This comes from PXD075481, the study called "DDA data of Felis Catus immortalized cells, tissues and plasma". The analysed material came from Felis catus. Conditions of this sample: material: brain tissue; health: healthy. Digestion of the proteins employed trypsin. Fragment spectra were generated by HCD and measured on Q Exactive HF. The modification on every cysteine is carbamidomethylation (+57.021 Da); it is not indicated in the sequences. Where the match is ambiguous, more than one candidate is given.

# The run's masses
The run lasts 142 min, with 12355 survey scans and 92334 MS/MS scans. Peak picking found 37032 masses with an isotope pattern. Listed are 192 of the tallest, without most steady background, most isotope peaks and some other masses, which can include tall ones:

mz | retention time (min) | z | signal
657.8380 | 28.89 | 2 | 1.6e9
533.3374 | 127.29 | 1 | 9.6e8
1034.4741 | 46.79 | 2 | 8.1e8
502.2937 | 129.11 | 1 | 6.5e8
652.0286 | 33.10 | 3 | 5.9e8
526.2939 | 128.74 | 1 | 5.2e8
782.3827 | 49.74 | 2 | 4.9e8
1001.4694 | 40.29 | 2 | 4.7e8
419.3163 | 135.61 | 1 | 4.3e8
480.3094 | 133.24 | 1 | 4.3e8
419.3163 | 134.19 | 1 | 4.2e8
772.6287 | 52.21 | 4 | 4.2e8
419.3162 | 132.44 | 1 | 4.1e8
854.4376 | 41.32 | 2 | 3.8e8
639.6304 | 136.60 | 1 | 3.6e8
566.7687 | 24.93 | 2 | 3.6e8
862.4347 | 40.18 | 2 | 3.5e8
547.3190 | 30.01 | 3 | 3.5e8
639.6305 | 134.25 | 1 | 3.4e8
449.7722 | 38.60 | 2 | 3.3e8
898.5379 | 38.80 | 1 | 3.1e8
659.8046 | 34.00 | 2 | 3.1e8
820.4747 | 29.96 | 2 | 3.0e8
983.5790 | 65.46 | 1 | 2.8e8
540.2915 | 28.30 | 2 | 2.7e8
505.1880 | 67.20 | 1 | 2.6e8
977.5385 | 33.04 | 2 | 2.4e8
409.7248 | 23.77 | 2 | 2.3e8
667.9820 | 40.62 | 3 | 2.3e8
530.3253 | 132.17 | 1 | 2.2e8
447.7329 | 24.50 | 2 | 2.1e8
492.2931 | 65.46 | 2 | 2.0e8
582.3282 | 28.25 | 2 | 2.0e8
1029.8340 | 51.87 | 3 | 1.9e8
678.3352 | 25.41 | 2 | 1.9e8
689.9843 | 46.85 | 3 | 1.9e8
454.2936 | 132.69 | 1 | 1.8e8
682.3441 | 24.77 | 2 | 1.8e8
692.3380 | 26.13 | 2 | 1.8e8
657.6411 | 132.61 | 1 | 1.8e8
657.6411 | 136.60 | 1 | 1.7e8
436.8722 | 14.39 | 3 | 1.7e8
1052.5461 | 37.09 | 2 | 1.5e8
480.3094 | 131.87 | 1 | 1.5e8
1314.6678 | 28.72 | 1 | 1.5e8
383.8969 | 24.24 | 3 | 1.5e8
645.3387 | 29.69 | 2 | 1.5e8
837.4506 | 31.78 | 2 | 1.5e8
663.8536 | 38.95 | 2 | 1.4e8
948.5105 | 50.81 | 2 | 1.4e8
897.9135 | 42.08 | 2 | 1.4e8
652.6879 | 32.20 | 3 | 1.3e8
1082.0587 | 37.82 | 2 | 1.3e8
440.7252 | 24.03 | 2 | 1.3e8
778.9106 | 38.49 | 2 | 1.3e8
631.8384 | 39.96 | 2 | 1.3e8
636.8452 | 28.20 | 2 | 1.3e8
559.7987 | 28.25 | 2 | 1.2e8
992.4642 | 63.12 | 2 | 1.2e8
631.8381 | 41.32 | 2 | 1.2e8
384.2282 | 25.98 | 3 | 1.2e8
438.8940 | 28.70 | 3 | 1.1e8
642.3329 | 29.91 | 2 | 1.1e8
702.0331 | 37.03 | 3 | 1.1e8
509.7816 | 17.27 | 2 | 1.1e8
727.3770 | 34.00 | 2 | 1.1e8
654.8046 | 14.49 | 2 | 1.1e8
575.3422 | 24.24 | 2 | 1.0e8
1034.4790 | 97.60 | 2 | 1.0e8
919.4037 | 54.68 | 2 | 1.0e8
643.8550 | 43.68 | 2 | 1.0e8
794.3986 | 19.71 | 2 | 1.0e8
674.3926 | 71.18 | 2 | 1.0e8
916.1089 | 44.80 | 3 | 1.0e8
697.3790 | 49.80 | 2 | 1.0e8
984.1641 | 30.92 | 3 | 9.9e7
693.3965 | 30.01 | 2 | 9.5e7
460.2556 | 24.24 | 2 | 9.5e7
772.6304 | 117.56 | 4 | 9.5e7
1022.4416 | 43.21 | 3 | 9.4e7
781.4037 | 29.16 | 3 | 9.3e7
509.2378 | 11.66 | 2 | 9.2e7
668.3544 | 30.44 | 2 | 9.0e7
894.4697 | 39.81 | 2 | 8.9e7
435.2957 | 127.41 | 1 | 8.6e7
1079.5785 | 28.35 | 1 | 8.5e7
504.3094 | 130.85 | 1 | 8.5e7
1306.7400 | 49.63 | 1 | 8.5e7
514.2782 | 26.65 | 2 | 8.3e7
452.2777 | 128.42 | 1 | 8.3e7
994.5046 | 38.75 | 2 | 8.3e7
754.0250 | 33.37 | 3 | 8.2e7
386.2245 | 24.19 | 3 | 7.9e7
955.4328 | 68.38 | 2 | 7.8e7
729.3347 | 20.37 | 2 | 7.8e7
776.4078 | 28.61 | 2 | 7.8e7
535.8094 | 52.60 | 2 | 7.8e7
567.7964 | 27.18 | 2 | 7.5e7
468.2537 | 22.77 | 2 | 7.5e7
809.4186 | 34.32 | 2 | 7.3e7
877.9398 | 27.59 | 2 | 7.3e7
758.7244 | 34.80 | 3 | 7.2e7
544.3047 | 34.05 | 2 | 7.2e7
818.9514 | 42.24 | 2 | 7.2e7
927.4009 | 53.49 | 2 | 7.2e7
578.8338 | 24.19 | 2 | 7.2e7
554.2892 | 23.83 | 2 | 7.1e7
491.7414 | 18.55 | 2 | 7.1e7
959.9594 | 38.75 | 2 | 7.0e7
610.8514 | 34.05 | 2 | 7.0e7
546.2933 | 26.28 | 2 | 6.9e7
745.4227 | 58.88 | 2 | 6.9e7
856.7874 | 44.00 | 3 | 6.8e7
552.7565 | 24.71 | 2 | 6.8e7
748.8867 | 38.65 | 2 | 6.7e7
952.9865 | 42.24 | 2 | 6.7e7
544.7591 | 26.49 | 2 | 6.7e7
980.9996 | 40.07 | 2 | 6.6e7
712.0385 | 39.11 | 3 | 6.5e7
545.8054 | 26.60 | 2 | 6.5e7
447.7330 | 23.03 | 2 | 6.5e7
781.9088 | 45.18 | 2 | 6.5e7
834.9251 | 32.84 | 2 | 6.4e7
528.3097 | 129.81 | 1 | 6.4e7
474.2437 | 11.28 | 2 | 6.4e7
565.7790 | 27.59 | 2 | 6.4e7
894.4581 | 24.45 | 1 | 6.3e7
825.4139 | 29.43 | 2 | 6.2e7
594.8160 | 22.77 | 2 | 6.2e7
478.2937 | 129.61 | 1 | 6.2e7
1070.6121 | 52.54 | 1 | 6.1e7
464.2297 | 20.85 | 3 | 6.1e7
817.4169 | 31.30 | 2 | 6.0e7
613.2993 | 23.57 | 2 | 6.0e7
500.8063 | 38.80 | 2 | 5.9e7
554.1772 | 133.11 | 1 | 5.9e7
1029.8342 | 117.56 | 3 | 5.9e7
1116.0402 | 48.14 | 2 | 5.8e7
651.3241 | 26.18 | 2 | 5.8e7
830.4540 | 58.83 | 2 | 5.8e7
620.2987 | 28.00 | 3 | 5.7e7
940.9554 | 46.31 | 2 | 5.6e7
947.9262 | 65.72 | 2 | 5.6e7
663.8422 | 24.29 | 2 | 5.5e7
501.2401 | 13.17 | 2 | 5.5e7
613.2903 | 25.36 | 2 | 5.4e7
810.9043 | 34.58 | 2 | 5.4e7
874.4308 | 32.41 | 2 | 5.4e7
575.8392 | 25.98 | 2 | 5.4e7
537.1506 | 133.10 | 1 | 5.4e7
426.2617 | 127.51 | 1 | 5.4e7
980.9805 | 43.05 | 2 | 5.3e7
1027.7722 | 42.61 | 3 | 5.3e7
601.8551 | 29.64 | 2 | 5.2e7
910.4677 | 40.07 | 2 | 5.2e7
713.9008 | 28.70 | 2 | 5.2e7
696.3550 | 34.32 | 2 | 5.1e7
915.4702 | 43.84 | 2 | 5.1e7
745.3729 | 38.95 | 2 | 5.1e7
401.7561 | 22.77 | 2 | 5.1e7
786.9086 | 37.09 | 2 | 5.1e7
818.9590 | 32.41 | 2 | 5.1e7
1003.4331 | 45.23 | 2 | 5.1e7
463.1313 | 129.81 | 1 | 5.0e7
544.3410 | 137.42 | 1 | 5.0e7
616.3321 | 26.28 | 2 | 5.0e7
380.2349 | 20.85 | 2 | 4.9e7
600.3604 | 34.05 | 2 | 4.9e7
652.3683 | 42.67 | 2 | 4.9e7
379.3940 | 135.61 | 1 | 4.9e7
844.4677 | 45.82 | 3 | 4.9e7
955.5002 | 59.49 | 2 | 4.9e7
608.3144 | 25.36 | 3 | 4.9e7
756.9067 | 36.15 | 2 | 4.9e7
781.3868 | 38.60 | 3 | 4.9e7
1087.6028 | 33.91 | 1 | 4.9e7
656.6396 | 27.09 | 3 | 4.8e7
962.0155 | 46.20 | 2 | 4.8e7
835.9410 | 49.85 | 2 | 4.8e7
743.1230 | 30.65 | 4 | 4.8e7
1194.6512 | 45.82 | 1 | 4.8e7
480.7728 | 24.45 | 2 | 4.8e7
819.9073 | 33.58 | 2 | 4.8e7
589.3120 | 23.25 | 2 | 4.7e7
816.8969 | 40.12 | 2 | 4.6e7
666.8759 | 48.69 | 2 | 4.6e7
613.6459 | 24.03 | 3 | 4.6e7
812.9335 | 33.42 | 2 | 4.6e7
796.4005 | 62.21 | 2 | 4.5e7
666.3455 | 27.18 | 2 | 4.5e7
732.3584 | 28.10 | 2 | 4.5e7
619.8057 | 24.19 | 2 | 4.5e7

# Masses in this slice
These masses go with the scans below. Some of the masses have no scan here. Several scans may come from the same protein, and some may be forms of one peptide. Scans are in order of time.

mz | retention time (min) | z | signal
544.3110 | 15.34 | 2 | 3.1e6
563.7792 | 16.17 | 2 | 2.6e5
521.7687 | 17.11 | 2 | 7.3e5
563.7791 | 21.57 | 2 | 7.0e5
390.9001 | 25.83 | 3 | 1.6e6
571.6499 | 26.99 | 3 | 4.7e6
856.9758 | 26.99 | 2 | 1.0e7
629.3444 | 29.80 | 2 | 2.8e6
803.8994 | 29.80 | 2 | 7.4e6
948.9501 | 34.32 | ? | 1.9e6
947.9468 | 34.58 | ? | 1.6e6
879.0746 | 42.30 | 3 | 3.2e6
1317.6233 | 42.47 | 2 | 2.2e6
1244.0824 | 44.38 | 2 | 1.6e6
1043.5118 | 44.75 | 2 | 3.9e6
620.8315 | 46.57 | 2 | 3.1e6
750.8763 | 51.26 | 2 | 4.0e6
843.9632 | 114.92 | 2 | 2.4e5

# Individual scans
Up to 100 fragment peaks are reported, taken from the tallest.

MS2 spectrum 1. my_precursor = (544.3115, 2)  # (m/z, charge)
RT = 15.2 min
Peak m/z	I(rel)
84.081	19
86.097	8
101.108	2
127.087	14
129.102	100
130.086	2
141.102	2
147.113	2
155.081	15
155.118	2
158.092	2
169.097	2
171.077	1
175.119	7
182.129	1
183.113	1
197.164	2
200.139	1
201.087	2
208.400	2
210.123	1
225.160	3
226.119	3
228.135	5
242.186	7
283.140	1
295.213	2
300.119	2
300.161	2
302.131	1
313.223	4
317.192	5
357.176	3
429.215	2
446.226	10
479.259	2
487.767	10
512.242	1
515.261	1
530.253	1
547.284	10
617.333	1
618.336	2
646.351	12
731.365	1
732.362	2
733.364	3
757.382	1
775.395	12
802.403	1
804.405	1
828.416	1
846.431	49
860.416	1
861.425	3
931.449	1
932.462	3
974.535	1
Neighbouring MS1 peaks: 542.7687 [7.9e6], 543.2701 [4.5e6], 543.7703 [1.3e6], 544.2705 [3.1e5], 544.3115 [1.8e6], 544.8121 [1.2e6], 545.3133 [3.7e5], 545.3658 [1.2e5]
What each peak is: 175.119 [y1], 317.192 [y3], 547.284 [y5], 646.351 [y6], 775.395 [y7], 846.431 [y8], 974.535 [y9], 487.767 [y9 2+], 242.186 [b2], 313.223 [b3], 158.092 [y1-NH3], 530.253 [y5-NH3], 757.382 [y7-H2O], 828.416 [y8-H2O], 225.160 [b2-NH3], 295.213 [b3-H2O], 84.081 [K-NH3 immonium], 86.097 [L/I immonium], 101.108 [K immonium]
Sequence: LKAEVTEAAR 99%
Protein: Plectin (PYGM, A0ABI7VWS5)

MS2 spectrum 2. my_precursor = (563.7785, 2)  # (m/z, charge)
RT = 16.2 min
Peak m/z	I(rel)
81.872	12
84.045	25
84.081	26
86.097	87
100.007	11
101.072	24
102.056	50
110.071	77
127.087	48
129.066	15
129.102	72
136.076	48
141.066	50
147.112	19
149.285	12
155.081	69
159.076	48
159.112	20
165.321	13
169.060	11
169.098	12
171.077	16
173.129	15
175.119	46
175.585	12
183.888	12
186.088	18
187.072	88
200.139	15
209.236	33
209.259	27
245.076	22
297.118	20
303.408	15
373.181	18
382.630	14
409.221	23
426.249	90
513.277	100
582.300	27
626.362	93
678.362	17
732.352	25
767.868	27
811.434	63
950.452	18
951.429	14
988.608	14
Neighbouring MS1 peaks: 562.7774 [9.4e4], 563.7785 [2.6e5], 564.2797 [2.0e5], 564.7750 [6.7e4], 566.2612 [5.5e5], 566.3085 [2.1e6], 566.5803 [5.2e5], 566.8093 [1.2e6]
What each peak is: 175.119 [y1], 426.249 [y4], 513.277 [y5], 626.362 [y6], 811.434 [y8], 187.072 [b2], 409.221 [y4-NH3], 169.060 [b2-H2O], 159.076 [a2], 84.045 [E-H2O immonium], 86.097 [L/I immonium], 101.072 [Q immonium], 102.056 [E immonium]
Sequence: ADEGQLSPGPR 99%
Protein: Plectin (PYGM, A0ABI7VWS5)

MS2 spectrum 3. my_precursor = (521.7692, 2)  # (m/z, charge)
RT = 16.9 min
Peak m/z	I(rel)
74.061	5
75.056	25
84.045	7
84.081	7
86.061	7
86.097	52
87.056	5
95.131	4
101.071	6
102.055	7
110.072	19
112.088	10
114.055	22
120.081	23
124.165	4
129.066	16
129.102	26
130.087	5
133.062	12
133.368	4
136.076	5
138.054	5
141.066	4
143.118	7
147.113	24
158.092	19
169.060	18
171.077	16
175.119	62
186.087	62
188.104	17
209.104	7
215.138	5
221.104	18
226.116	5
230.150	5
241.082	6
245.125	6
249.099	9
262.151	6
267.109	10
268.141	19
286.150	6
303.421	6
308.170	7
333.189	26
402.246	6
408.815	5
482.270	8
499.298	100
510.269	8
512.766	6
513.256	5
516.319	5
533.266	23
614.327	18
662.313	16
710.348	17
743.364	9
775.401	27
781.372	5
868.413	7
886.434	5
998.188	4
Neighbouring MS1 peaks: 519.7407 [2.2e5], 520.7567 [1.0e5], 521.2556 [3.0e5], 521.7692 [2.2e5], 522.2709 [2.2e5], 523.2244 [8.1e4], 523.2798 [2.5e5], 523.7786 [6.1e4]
What each peak is: 175.119 [y1], 262.151 [y2], 333.189 [y3], 533.266 [y5], 662.313 [y6], 775.401 [y7], 268.141 [b2], 510.269 [b4], 710.348 [b6], 868.413 [b8], 158.092 [y1-NH3], 245.125 [y2-NH3], 84.045 [a1], 482.270 [a4], 512.766 [precursor-H2O 2+], 513.256 [precursor-NH3 2+], 86.097 [L/I immonium], 101.071 [Q immonium], 102.055 [E immonium], 112.088 [R-NH3 immonium]
Sequence: [-17.0265]-QRLEAEASR 99%
Protein: Plectin (PYGM, A0ABI7VWS5)

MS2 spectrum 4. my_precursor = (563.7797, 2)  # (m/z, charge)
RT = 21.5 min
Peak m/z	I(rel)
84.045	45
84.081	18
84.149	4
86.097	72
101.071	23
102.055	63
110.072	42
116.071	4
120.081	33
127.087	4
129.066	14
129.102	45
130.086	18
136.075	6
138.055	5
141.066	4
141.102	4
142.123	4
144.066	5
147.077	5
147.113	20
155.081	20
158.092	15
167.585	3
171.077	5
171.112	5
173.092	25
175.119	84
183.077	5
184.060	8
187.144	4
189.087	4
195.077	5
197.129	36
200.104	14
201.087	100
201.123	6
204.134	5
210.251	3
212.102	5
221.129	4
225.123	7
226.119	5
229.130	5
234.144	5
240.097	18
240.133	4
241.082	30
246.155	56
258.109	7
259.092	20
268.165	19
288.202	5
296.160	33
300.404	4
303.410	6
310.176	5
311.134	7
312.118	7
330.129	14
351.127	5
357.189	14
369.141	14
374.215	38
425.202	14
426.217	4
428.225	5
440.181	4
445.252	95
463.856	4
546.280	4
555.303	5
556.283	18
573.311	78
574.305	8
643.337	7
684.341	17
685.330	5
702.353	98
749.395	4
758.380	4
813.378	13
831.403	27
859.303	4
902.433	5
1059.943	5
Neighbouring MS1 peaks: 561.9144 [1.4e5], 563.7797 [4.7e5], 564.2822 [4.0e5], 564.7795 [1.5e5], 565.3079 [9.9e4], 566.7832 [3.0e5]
What each peak is: 175.119 [y1], 246.155 [y2], 374.215 [y3], 445.252 [y4], 573.311 [y5], 702.353 [y6], 831.403 [y7], 902.433 [y8], 225.123 [b2], 296.160 [b3], 425.202 [b4], 158.092 [y1-NH3], 229.130 [y2-NH3], 357.189 [y3-NH3], 428.225 [y4-NH3], 556.283 [y5-NH3], 684.341 [y6-H2O], 685.330 [y6-NH3], 813.378 [y7-H2O], 84.045 [a1], 197.129 [a2], 268.165 [a3], 173.092 [AE-CO internal], 183.077 [AE-H2O internal], 200.104 [QA internal], 201.087 [AE internal], 240.097 [EQ-H2O internal], 241.082 [EE-H2O internal], 258.109 [EQ internal], 259.092 [EE internal], 312.118 [AEE-H2O internal], 330.129 [AEE internal], 86.097 [L/I immonium], 101.071 [Q immonium], 102.055 [E immonium]
Sequence: [-17.0265]-QLAEEQAQAR 99%
Protein: Plectin (PYGM, A0ABI7VWS5)

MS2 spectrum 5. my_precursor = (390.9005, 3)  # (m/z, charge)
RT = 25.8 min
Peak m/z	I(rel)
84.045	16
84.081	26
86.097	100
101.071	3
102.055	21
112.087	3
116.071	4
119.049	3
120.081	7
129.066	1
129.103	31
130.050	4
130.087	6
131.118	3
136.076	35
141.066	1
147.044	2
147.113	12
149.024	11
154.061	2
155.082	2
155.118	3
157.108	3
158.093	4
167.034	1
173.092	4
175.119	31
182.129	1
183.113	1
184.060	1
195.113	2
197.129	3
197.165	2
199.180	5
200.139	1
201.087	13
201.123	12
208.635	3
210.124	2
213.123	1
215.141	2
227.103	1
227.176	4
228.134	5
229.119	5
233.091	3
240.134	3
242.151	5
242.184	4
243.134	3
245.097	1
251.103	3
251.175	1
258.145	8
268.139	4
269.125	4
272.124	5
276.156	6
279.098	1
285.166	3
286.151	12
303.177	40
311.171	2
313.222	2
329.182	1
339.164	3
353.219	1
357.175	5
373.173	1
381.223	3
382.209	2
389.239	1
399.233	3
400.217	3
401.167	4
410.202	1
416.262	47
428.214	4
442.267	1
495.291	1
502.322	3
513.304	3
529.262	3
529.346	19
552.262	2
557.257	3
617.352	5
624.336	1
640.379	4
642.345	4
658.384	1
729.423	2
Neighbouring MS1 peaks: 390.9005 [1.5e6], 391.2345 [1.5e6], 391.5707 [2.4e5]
What each peak is: 175.119 [y1], 303.177 [y2], 416.262 [y3], 208.635 [y3 2+], 529.346 [y4], 658.384 [y5], 729.423 [y6], 242.184 [b2], 313.222 [b3], 442.267 [b4], 513.304 [b5], 642.345 [b6], 157.108 [y1-H2O], 158.093 [y1-NH3], 285.166 [y2-H2O], 286.151 [y2-NH3], 399.233 [y3-NH3], 640.379 [y5-H2O], 213.123 [b4-NH3 2+], 495.291 [b5-H2O], 624.336 [b6-H2O], 173.092 [AE-CO internal], 199.180 [LL-CO internal], 200.139 [KA internal], 201.087 [AE internal], 215.141 [EL-CO internal], 227.176 [LL internal], 242.151 [LQ internal], 243.134 [EL internal], 272.124 [AEA internal], 311.171 [KAE-H2O internal], 329.182 [KAE internal], 400.217 [KAEA internal], 401.167 [AEAE internal], 84.045 [E-H2O immonium], 84.081 [K-NH3 immonium], 86.097 [L/I immonium], 101.071 [Q immonium], 102.055 [E immonium], 112.087 [R-NH3 immonium]
Sequence: LKAEAELLQR 99%
Protein: Plectin (PYGM, A0ABI7VWS5)

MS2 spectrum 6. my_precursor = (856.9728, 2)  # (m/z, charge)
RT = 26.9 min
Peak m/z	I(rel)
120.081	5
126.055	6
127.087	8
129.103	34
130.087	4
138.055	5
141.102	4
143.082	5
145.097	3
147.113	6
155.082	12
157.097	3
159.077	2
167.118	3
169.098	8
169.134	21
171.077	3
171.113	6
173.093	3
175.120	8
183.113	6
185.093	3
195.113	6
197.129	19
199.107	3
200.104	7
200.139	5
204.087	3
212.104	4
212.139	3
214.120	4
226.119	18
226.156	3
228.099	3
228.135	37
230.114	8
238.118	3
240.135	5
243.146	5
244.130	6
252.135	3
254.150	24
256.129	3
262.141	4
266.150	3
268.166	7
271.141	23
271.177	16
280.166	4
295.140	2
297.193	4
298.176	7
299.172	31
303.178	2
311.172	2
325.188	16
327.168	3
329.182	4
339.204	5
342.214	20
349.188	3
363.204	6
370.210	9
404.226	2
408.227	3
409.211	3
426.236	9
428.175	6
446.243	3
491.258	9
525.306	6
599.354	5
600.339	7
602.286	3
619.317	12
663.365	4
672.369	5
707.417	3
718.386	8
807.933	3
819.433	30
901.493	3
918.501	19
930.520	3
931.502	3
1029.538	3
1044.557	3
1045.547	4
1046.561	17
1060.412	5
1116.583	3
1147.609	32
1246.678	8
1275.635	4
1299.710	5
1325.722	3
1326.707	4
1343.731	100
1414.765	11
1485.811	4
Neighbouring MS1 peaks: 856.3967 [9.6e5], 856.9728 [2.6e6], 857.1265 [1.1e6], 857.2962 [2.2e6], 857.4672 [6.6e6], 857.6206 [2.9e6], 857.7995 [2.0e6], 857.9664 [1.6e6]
What each peak is: 175.120 [y1], 303.178 [y2], 404.226 [y3], 491.258 [y4], 619.317 [y5], 718.386 [y6], 819.433 [y7], 918.501 [y8], 1046.561 [y9], 1147.609 [y10], 1246.678 [y11], 1343.731 [y12], 672.369 [y12 2+], 1414.765 [y13], 1485.811 [y14], 228.135 [b3], 299.172 [b4], 370.210 [b5], 602.286 [y5-NH3], 1029.538 [y9-NH3], 1325.722 [y12-H2O], 1326.707 [y12-NH3], 663.365 [y12-H2O 2+], 200.139 [a3], 271.177 [a4], 342.214 [a5], 129.103 [GV-CO internal], 141.102 [AP-CO internal], 143.082 [AA internal], 157.097 [GV internal], 169.098 [AP internal], 169.134 [PV-CO internal], 171.113 [VA internal], 197.129 [PV internal], 212.104 [TQ-H2O internal], 230.114 [TQ internal], 240.135 [AAP internal], 268.166 [APV internal], 280.166 [PVT-H2O internal], 298.176 [PVT internal], 311.172 [VTQ-H2O internal], 329.182 [VTQ internal], 339.204 [VAAP internal], 426.236 [PVTQ internal], 525.306 [PVTQV internal]
Sequence: AGVAAPVTQVTVQSTQR 99%
Protein: Plectin (PYGM, A0ABI7VWS5)

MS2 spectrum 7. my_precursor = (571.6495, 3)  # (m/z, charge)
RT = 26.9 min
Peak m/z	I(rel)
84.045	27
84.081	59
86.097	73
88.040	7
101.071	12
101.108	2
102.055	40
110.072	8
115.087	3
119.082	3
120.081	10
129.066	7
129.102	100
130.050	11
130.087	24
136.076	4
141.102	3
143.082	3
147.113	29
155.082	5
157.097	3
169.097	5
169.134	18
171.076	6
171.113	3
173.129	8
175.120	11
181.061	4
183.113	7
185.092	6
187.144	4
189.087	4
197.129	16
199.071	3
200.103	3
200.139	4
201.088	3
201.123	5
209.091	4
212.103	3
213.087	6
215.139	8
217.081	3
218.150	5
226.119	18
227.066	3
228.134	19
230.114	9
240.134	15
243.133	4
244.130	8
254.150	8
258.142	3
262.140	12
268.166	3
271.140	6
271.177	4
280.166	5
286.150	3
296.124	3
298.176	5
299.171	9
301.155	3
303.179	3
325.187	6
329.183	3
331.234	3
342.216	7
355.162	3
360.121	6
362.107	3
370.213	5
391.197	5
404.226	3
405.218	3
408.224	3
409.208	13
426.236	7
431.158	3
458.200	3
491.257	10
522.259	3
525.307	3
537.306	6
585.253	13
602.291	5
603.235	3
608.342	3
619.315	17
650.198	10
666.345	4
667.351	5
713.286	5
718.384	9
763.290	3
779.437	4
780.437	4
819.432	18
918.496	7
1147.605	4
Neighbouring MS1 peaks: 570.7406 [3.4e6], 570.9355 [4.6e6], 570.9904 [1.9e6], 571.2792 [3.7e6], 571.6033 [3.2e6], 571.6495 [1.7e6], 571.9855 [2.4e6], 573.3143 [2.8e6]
The same neutral mass as scan 6, in a different charge state and at about the same time. Recurring here: that scan's y2, y3, y4, y5, y6, y7, y8 and y10.
What each peak is: 175.120 [y1], 303.179 [y2], 404.226 [y3], 491.257 [y4], 619.315 [y5], 718.384 [y6], 819.432 [y7], 918.496 [y8], 1147.605 [y10], 129.066 [b2], 228.134 [b3], 299.171 [b4], 370.213 [b5], 286.150 [y2-NH3], 602.291 [y5-NH3], 301.155 [y5-H2O 2+], 101.071 [a2], 200.139 [a3], 271.177 [a4], 342.216 [a5], 84.045 [Q-NH3 immonium]
Sequence: AGVAAPVTQVTVQSTQR 99%
Protein: Plectin (PYGM, A0ABI7VWS5)

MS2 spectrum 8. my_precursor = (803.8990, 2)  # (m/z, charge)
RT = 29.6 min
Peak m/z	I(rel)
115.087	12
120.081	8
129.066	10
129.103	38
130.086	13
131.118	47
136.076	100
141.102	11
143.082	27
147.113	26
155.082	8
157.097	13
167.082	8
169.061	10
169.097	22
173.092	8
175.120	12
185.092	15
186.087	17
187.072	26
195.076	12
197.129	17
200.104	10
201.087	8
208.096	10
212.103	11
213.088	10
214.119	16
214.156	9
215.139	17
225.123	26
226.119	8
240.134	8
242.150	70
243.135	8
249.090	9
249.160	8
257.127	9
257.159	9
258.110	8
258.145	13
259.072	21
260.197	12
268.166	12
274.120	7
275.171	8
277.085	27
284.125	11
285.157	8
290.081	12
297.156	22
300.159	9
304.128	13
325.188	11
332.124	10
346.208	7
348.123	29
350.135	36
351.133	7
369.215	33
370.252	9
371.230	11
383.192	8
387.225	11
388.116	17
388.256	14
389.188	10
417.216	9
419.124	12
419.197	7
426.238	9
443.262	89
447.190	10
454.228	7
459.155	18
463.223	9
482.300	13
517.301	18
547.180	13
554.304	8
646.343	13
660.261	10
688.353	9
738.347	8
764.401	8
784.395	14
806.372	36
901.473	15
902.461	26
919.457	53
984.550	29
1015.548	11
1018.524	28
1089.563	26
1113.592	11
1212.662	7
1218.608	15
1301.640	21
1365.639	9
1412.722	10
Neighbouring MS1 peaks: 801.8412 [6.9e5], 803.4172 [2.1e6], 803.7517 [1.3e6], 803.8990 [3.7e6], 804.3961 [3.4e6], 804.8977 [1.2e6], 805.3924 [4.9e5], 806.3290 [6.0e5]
What each peak is: 147.113 [y1], 260.197 [y2], 388.256 [y3], 517.301 [y4], 646.343 [y5], 806.372 [y6], 919.457 [y7], 1018.524 [y8], 1089.563 [y9], 1218.608 [y10], 1365.639 [y11], 242.150 [b2], 389.188 [b3], 129.103 [y1-H2O], 130.086 [y1-NH3], 371.230 [y3-NH3], 1301.640 [y11-CH4SO], 738.347 [y12-H2O 2+], 225.123 [b2-NH3], 325.188 [b3-CH4SO], 454.228 [b4-CH4SO], 784.395 [b7-NH3], 214.156 [a2], 348.123 [M[+15.9949]EA internal], 419.124 [CEE internal], 447.190 [M[+15.9949]EAV internal], 547.180 [CEEQ internal]
Sequence: LQM[+15.9949]EAVLCEEQLK 99%
Protein: Plectin (PYGM, A0ABI7VWS5)

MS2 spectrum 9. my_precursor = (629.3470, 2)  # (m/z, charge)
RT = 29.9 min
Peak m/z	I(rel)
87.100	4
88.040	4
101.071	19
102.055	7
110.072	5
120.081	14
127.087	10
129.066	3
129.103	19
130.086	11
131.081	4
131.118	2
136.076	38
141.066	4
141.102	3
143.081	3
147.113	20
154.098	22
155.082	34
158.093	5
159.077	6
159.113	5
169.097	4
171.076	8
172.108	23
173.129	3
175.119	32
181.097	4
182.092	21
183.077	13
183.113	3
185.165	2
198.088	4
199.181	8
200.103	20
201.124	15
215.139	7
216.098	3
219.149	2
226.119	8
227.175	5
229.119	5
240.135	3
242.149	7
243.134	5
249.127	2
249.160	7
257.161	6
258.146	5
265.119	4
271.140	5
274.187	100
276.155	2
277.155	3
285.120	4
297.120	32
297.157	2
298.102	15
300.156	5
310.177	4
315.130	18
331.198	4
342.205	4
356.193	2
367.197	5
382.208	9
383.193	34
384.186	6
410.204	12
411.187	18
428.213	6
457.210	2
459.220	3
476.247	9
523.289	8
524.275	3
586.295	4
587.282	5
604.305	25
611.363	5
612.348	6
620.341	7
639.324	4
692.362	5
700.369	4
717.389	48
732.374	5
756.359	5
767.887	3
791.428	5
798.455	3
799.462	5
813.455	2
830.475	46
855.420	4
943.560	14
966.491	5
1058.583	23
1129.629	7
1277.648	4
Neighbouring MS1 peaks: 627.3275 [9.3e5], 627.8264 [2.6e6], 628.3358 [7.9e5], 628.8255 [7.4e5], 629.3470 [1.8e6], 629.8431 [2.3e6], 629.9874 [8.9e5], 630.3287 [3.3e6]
What each peak is: 175.119 [y1], 274.187 [y2], 476.247 [y4], 604.305 [y5], 717.389 [y6], 830.475 [y7], 943.560 [y8], 1058.583 [y9], 1129.629 [y10], 200.103 [b2], 315.130 [b3], 428.213 [b4], 158.093 [y1-NH3], 257.161 [y2-NH3], 459.220 [y4-NH3], 586.295 [y5-H2O], 587.282 [y5-NH3], 700.369 [y6-NH3], 182.092 [b2-H2O], 183.077 [b2-NH3], 297.120 [b3-H2O], 298.102 [b3-NH3], 410.204 [b4-H2O], 411.187 [b4-NH3], 523.289 [b5-H2O], 524.275 [b5-NH3], 966.491 [b9-H2O], 101.071 [a1], 172.108 [a2], 620.341 [precursor-H2O 2+], 198.088 [QS-H2O internal], 199.181 [IL-CO internal], 201.124 [DI-CO internal], 216.098 [QS internal], 227.175 [IL internal], 229.119 [DI internal], 242.149 [LQ internal], 300.156 [ADI internal], 342.205 [DIL internal], 88.040 [D immonium]
Sequence: QADILLQSDVR 99%
Protein: Plectin (PYGM, A0ABI7VWS5)

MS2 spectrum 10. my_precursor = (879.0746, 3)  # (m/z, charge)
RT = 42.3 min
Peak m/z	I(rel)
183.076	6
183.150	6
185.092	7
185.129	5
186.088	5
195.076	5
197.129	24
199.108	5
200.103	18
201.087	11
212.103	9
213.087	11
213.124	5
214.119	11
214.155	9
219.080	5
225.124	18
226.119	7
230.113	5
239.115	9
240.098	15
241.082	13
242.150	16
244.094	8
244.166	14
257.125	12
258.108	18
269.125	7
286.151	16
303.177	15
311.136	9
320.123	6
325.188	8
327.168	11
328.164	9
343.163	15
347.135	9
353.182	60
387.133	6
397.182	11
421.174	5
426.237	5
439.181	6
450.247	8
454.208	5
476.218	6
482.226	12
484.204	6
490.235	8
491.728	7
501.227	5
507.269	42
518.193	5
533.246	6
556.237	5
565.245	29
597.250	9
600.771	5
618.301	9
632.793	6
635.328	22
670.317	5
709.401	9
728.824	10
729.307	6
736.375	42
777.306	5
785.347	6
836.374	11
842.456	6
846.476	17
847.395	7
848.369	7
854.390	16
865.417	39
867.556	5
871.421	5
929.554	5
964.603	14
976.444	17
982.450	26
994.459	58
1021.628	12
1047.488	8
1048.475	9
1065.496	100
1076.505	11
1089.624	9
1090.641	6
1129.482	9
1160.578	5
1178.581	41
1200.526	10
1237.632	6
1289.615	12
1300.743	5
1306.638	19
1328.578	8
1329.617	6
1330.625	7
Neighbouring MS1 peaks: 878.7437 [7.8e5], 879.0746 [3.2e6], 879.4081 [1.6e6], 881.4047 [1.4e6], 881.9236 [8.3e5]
What each peak is: 303.177 [y2], 450.247 [y3], 507.269 [y4], 635.328 [y5], 736.375 [y6], 865.417 [y7], 994.459 [y8], 1065.496 [y9], 1178.581 [y10], 1306.638 [y11], 242.150 [b2], 871.421 [b7], 1329.617 [b11], 286.151 [y2-NH3], 618.301 [y5-NH3], 976.444 [y8-H2O], 1047.488 [y9-H2O], 1048.475 [y9-NH3], 1160.578 [y10-H2O], 1289.615 [y11-NH3], 225.124 [b2-NH3], 353.182 [b3-NH3], 482.226 [b4-NH3], 597.250 [b5-NH3], 854.390 [b7-NH3], 982.450 [b8-NH3], 491.728 [b8-NH3 2+], 214.155 [a2], 183.076 [AE-H2O internal], 185.129 [LA internal], 186.088 [QG internal], 200.103 [AQ internal], 201.087 [AE internal], 212.103 [TQ-H2O internal], 230.113 [TQ internal], 240.098 [QE-H2O internal], 257.125 [QQ internal], 258.108 [QE internal], 328.164 [AQQ internal], 501.227 [QEDK internal], 1330.625 [b11 iso1]
Sequence: QLQEDKEQMAQQLAEETQGFQR 99%
Protein: Plectin (PYGM, A0ABI7VWS5)

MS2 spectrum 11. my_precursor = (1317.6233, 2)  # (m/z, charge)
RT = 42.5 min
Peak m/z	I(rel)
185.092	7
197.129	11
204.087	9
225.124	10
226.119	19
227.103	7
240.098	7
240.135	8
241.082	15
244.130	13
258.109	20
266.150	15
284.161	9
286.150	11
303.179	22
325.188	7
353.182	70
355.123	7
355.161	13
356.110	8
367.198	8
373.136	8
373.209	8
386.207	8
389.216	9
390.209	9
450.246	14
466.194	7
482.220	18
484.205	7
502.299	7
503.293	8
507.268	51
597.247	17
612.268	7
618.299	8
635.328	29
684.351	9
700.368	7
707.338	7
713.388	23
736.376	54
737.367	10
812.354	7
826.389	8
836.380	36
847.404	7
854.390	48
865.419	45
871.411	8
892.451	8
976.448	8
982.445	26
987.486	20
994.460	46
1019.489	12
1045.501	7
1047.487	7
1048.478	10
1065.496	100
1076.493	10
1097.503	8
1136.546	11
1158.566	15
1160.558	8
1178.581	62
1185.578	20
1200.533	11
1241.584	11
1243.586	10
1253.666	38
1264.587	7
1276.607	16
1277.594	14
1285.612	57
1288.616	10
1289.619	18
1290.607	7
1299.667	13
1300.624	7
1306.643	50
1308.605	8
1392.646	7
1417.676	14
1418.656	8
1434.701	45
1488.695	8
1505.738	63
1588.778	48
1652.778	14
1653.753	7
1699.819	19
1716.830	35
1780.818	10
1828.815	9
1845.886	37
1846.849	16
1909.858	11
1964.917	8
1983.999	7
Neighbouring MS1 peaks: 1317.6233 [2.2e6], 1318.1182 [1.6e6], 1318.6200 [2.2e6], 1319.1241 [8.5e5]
Against scan 10, this peptide measures about 0.97 Da lighter. Shared peaks include that scan's y4, y5, y6, y7, y8, y9, y10 and y11.
What each peak is: 303.179 [y2], 450.246 [y3], 507.268 [y4], 635.328 [y5], 736.376 [y6], 865.419 [y7], 994.460 [y8], 1065.496 [y9], 1178.581 [y10], 1306.643 [y11], 1434.701 [y12], 1505.738 [y13], 1652.778 [y14], 1780.818 [y15], 1909.858 [y16], 1019.489 [y17 2+], 225.124 [b2], 353.182 [b3], 482.220 [b4], 597.247 [b5], 854.390 [b7], 982.445 [b8], 1200.533 [b10], 286.150 [y2-NH3], 618.299 [y5-NH3], 847.404 [y7-H2O], 976.448 [y8-H2O], 1047.487 [y9-H2O], 1048.478 [y9-NH3], 1289.619 [y11-NH3], 1417.676 [y12-NH3], 1588.778 [y14-CH4SO], 1716.830 [y15-CH4SO], 1845.886 [y16-CH4SO], 987.486 [y17-CH4SO 2+], 707.338 [b6-H2O], 836.380 [b7-H2O], 1264.587 [b11-CH4SO], 1392.646 [b12-CH4SO], 197.129 [a2], 325.188 [a3], 1285.612 [precursor-CH4SO 2+], 1308.605 [precursor-H2O 2+], 240.098 [QE-H2O internal], 244.130 [DK internal], 258.109 [QE internal], 355.123 [QED-H2O internal], 373.136 [QED internal], 386.207 [KEQ internal]
Sequence: [-17.0265]-QLQEDKEQM[+15.9949]AQQLAEETQGFQR 99%
Protein: Plectin (PYGM, A0ABI7VWS5)

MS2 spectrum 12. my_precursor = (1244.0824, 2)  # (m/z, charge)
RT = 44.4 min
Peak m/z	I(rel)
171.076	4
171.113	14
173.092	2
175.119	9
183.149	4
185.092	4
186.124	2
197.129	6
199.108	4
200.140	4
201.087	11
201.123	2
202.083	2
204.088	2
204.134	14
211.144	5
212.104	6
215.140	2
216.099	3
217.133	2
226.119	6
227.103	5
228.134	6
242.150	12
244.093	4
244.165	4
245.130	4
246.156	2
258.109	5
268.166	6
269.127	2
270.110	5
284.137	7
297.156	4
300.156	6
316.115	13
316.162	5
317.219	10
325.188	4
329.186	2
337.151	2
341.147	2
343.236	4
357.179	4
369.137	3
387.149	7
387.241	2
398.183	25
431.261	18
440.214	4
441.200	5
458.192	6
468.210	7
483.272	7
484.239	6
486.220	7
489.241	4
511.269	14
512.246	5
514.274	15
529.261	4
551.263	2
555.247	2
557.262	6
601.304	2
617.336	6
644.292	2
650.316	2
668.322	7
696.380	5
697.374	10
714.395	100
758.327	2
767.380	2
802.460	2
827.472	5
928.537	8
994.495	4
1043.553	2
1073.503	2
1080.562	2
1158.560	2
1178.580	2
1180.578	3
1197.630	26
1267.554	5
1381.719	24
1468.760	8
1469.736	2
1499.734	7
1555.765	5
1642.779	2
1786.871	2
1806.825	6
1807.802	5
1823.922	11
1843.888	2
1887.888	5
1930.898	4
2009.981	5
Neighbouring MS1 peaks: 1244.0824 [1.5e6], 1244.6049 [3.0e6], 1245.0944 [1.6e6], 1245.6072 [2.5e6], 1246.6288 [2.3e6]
What each peak is: 204.134 [y2], 317.219 [y3], 431.261 [y4], 617.336 [y5], 714.395 [y6], 827.472 [y7], 928.537 [y8], 1043.553 [y9], 1197.630 [y11], 1381.719 [y13], 1468.760 [y14], 1555.765 [y15], 1642.779 [y16], 1786.871 [y18], 1843.888 [y19], 1930.898 [y20], 171.113 [b2], 242.150 [b3], 486.220 [b5], 557.262 [b6], 644.292 [b7], 758.327 [b9], 186.124 [y2-H2O], 697.374 [y6-NH3], 1180.578 [y11-NH3], 468.210 [b5-H2O], 529.261 [a6], 173.092 [AE-CO internal], 183.149 [LP-CO internal], 185.092 [SP internal], 197.129 [TL-H2O internal], 200.140 [NL-CO internal], 201.087 [AE internal], 202.083 [SGG internal], 211.144 [LP internal], 215.140 [TL internal], 216.099 [ASG internal], 228.134 [NL internal], 270.110 [PGD internal], 300.156 [VAE internal], 316.115 [AED internal], 387.149 [AEDA internal], 398.183 [PWN internal], 484.239 [PGDTL internal], 511.269 [LPWN internal]
Sequence: AVAEDASGGSSSSPSPGDTLPWNLGK 98%
Protein: Plectin (PYGM, A0ABI7VWS5)

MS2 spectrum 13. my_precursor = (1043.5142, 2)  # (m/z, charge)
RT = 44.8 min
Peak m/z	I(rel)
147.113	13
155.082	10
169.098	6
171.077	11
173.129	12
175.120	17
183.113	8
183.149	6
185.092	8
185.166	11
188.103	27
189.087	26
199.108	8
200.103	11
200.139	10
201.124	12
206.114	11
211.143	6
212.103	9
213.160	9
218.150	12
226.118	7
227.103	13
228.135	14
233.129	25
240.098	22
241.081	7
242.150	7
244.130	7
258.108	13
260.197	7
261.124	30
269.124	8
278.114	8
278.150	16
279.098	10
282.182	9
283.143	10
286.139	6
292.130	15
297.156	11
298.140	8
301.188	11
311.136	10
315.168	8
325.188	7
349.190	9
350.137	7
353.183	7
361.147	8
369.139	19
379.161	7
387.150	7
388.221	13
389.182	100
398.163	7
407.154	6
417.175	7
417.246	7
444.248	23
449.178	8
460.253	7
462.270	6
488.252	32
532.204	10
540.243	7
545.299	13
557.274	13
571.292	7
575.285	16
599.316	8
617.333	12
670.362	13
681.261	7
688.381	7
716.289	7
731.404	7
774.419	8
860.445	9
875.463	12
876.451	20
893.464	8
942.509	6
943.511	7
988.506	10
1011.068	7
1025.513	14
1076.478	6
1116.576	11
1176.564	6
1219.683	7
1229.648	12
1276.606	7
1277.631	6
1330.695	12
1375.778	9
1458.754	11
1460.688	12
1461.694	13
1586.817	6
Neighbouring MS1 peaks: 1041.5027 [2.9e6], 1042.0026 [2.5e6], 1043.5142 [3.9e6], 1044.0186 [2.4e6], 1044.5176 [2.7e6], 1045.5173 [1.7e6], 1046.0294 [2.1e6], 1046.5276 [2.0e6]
What each peak is: 175.120 [y1], 417.246 [y3], 731.404 [y6], 860.445 [y7], 988.506 [y8], 1116.576 [y9], 1229.648 [y10], 1330.695 [y11], 1458.754 [y12], 1586.817 [y13], 258.108 [b2], 387.150 [b3], 240.098 [b2-H2O], 241.081 [b2-NH3], 369.139 [b3-H2O]
Sequence: EQELQQTLQQEQSVLER 90%
Protein: Plectin (PYGM, A0ABI7VWS5)

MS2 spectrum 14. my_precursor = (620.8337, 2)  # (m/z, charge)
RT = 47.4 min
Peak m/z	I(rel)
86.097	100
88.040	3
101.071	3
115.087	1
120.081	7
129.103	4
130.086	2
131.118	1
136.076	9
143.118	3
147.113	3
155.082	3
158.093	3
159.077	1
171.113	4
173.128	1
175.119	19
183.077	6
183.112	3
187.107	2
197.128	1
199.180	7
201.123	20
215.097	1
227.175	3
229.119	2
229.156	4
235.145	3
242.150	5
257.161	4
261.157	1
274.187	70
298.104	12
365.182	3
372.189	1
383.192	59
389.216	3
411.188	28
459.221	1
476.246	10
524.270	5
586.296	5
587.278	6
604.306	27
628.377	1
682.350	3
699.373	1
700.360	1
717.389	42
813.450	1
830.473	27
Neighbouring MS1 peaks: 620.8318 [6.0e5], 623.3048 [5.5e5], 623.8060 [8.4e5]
Compared with scan 9, the neutral mass is about 17.03 Da lighter. The peaks in common include that scan's y1, y2, y4, y5, y6 and y7. Moved by the same mass: scan 9's b2 to 183.077, b3 to 298.104, b4 to 411.188.
What each peak is: 175.119 [y1], 274.187 [y2], 389.216 [y3], 476.246 [y4], 604.306 [y5], 717.389 [y6], 830.473 [y7], 183.077 [b2], 298.104 [b3], 411.188 [b4], 524.270 [b5], 158.093 [y1-NH3], 257.161 [y2-NH3], 372.189 [y3-NH3], 459.221 [y4-NH3], 586.296 [y5-H2O], 587.278 [y5-NH3], 699.373 [y6-H2O], 700.360 [y6-NH3], 813.450 [y7-NH3], 155.082 [a2], 383.192 [a4], 199.180 [IL-CO internal], 201.123 [DI-CO internal], 227.175 [IL internal], 229.119 [DI internal], 242.150 [LQ internal], 86.097 [L/I immonium], 88.040 [D immonium], 101.071 [Q immonium]
Sequence: [-17.0265]-QADILLQSDVR 99%
Protein: Plectin (PYGM, A0ABI7VWS5)

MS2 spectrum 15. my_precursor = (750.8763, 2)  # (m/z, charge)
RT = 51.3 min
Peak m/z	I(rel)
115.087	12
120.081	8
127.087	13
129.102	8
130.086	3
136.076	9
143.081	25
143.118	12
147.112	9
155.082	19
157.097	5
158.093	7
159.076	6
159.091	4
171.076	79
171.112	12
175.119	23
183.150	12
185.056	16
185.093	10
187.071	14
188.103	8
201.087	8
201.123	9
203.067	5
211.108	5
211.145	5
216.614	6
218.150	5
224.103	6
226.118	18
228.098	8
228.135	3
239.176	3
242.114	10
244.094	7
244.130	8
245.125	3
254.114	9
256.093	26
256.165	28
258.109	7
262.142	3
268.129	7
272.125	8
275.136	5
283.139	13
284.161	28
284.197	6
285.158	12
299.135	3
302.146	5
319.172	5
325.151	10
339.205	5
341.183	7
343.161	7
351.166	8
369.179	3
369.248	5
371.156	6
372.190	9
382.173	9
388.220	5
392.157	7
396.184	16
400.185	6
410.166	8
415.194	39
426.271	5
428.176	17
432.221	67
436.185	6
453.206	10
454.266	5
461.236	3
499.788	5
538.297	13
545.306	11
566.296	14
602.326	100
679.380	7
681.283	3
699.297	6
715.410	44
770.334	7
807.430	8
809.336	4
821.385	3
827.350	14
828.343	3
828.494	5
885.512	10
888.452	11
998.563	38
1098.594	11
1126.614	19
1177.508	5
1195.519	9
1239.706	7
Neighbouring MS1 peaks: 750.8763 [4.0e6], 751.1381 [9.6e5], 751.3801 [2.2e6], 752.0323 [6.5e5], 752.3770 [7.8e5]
What each peak is: 147.112 [y1], 218.150 [y2], 461.236 [y4], 888.452 [y8], 1098.594 [y10], 203.067 [b2], 129.102 [y1-H2O], 130.086 [y1-NH3], 201.123 [y2-NH3], 185.056 [b2-H2O], 256.093 [b3-H2O], 159.091 [W immonium]
Sequence: DSAEPLGAWLQDAK 90%
Protein: Plectin (PYGM, A0ABI7VWS5)

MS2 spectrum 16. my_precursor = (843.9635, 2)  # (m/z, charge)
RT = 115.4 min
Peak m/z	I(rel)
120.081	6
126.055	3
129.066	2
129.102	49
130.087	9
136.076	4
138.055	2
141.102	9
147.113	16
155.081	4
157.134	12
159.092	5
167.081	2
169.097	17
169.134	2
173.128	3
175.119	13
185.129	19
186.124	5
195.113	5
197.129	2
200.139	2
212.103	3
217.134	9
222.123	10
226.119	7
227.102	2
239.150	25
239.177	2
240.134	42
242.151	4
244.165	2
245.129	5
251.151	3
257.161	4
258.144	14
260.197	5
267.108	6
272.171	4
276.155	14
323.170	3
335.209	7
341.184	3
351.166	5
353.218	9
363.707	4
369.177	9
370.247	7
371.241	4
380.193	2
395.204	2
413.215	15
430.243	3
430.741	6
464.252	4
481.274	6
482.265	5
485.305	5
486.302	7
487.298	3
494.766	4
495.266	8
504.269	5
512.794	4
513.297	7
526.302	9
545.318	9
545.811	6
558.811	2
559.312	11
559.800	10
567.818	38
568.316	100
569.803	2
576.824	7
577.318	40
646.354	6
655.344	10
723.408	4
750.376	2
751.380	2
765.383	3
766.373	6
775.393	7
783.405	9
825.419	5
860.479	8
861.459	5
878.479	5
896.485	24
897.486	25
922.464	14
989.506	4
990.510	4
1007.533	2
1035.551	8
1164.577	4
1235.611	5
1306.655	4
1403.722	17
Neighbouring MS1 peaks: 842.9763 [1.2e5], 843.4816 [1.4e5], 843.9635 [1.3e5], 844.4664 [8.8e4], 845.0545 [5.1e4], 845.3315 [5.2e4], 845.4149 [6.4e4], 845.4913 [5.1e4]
What each peak is: 175.119 [y1], 559.312 [y5], 646.354 [y6], 775.393 [y7], 922.464 [y8], 1035.551 [y9], 1164.577 [y10], 1235.611 [y11], 1306.655 [y12], 1403.722 [y13], 185.129 [b2], 157.134 [a2], 120.081 [F immonium]
Sequence: ALVPAAELFESGVIDR 90%
Protein: Plectin (PYGM, A0ABI7VWS5)

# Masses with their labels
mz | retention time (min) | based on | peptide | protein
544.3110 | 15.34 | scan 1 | LKAEVTEAAR | PYGM
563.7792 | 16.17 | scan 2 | ADEGQLSPGPR | PYGM
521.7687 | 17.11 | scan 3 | [-17.0265]-QRLEAEASR | PYGM
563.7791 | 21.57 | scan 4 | [-17.0265]-QLAEEQAQAR | PYGM
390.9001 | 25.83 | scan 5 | LKAEAELLQR | PYGM
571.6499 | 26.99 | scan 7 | AGVAAPVTQVTVQSTQR | PYGM
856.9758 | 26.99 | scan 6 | AGVAAPVTQVTVQSTQR | PYGM
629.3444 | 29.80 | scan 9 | QADILLQSDVR | PYGM
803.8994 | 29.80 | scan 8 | LQM[+15.9949]EAVLCEEQLK | PYGM
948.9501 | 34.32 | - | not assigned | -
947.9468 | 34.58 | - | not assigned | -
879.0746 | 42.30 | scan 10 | QLQEDKEQMAQQLAEETQGFQR | PYGM
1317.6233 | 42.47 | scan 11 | [-17.0265]-QLQEDKEQM[+15.9949]AQQLAEETQGFQR | PYGM
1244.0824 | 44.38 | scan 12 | AVAEDASGGSSSSPSPGDTLPWNLGK | PYGM
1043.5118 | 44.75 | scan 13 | EQELQQTLQQEQSVLER | PYGM
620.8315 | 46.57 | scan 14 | [-17.0265]-QADILLQSDVR | PYGM
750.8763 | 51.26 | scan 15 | DSAEPLGAWLQDAK | PYGM
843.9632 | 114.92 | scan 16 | ALVPAAELFESGVIDR | PYGM

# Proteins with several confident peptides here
- Scans 1, 2, 3, 4, 5, 6, 7, 8, 9, 10, 11, 12, 13, 14, 15 and 16: 13 peptides of Plectin (PYGM, A0ABI7VWS5). These scans cover residues 10-35, 445-468, 538-554, 618-628, 1255-1268, 1828-1836, 2103-2119, 2160-2169, 2253-2262, 2366-2375, 2386-2407 and 3020-3035 of its 4588 residues.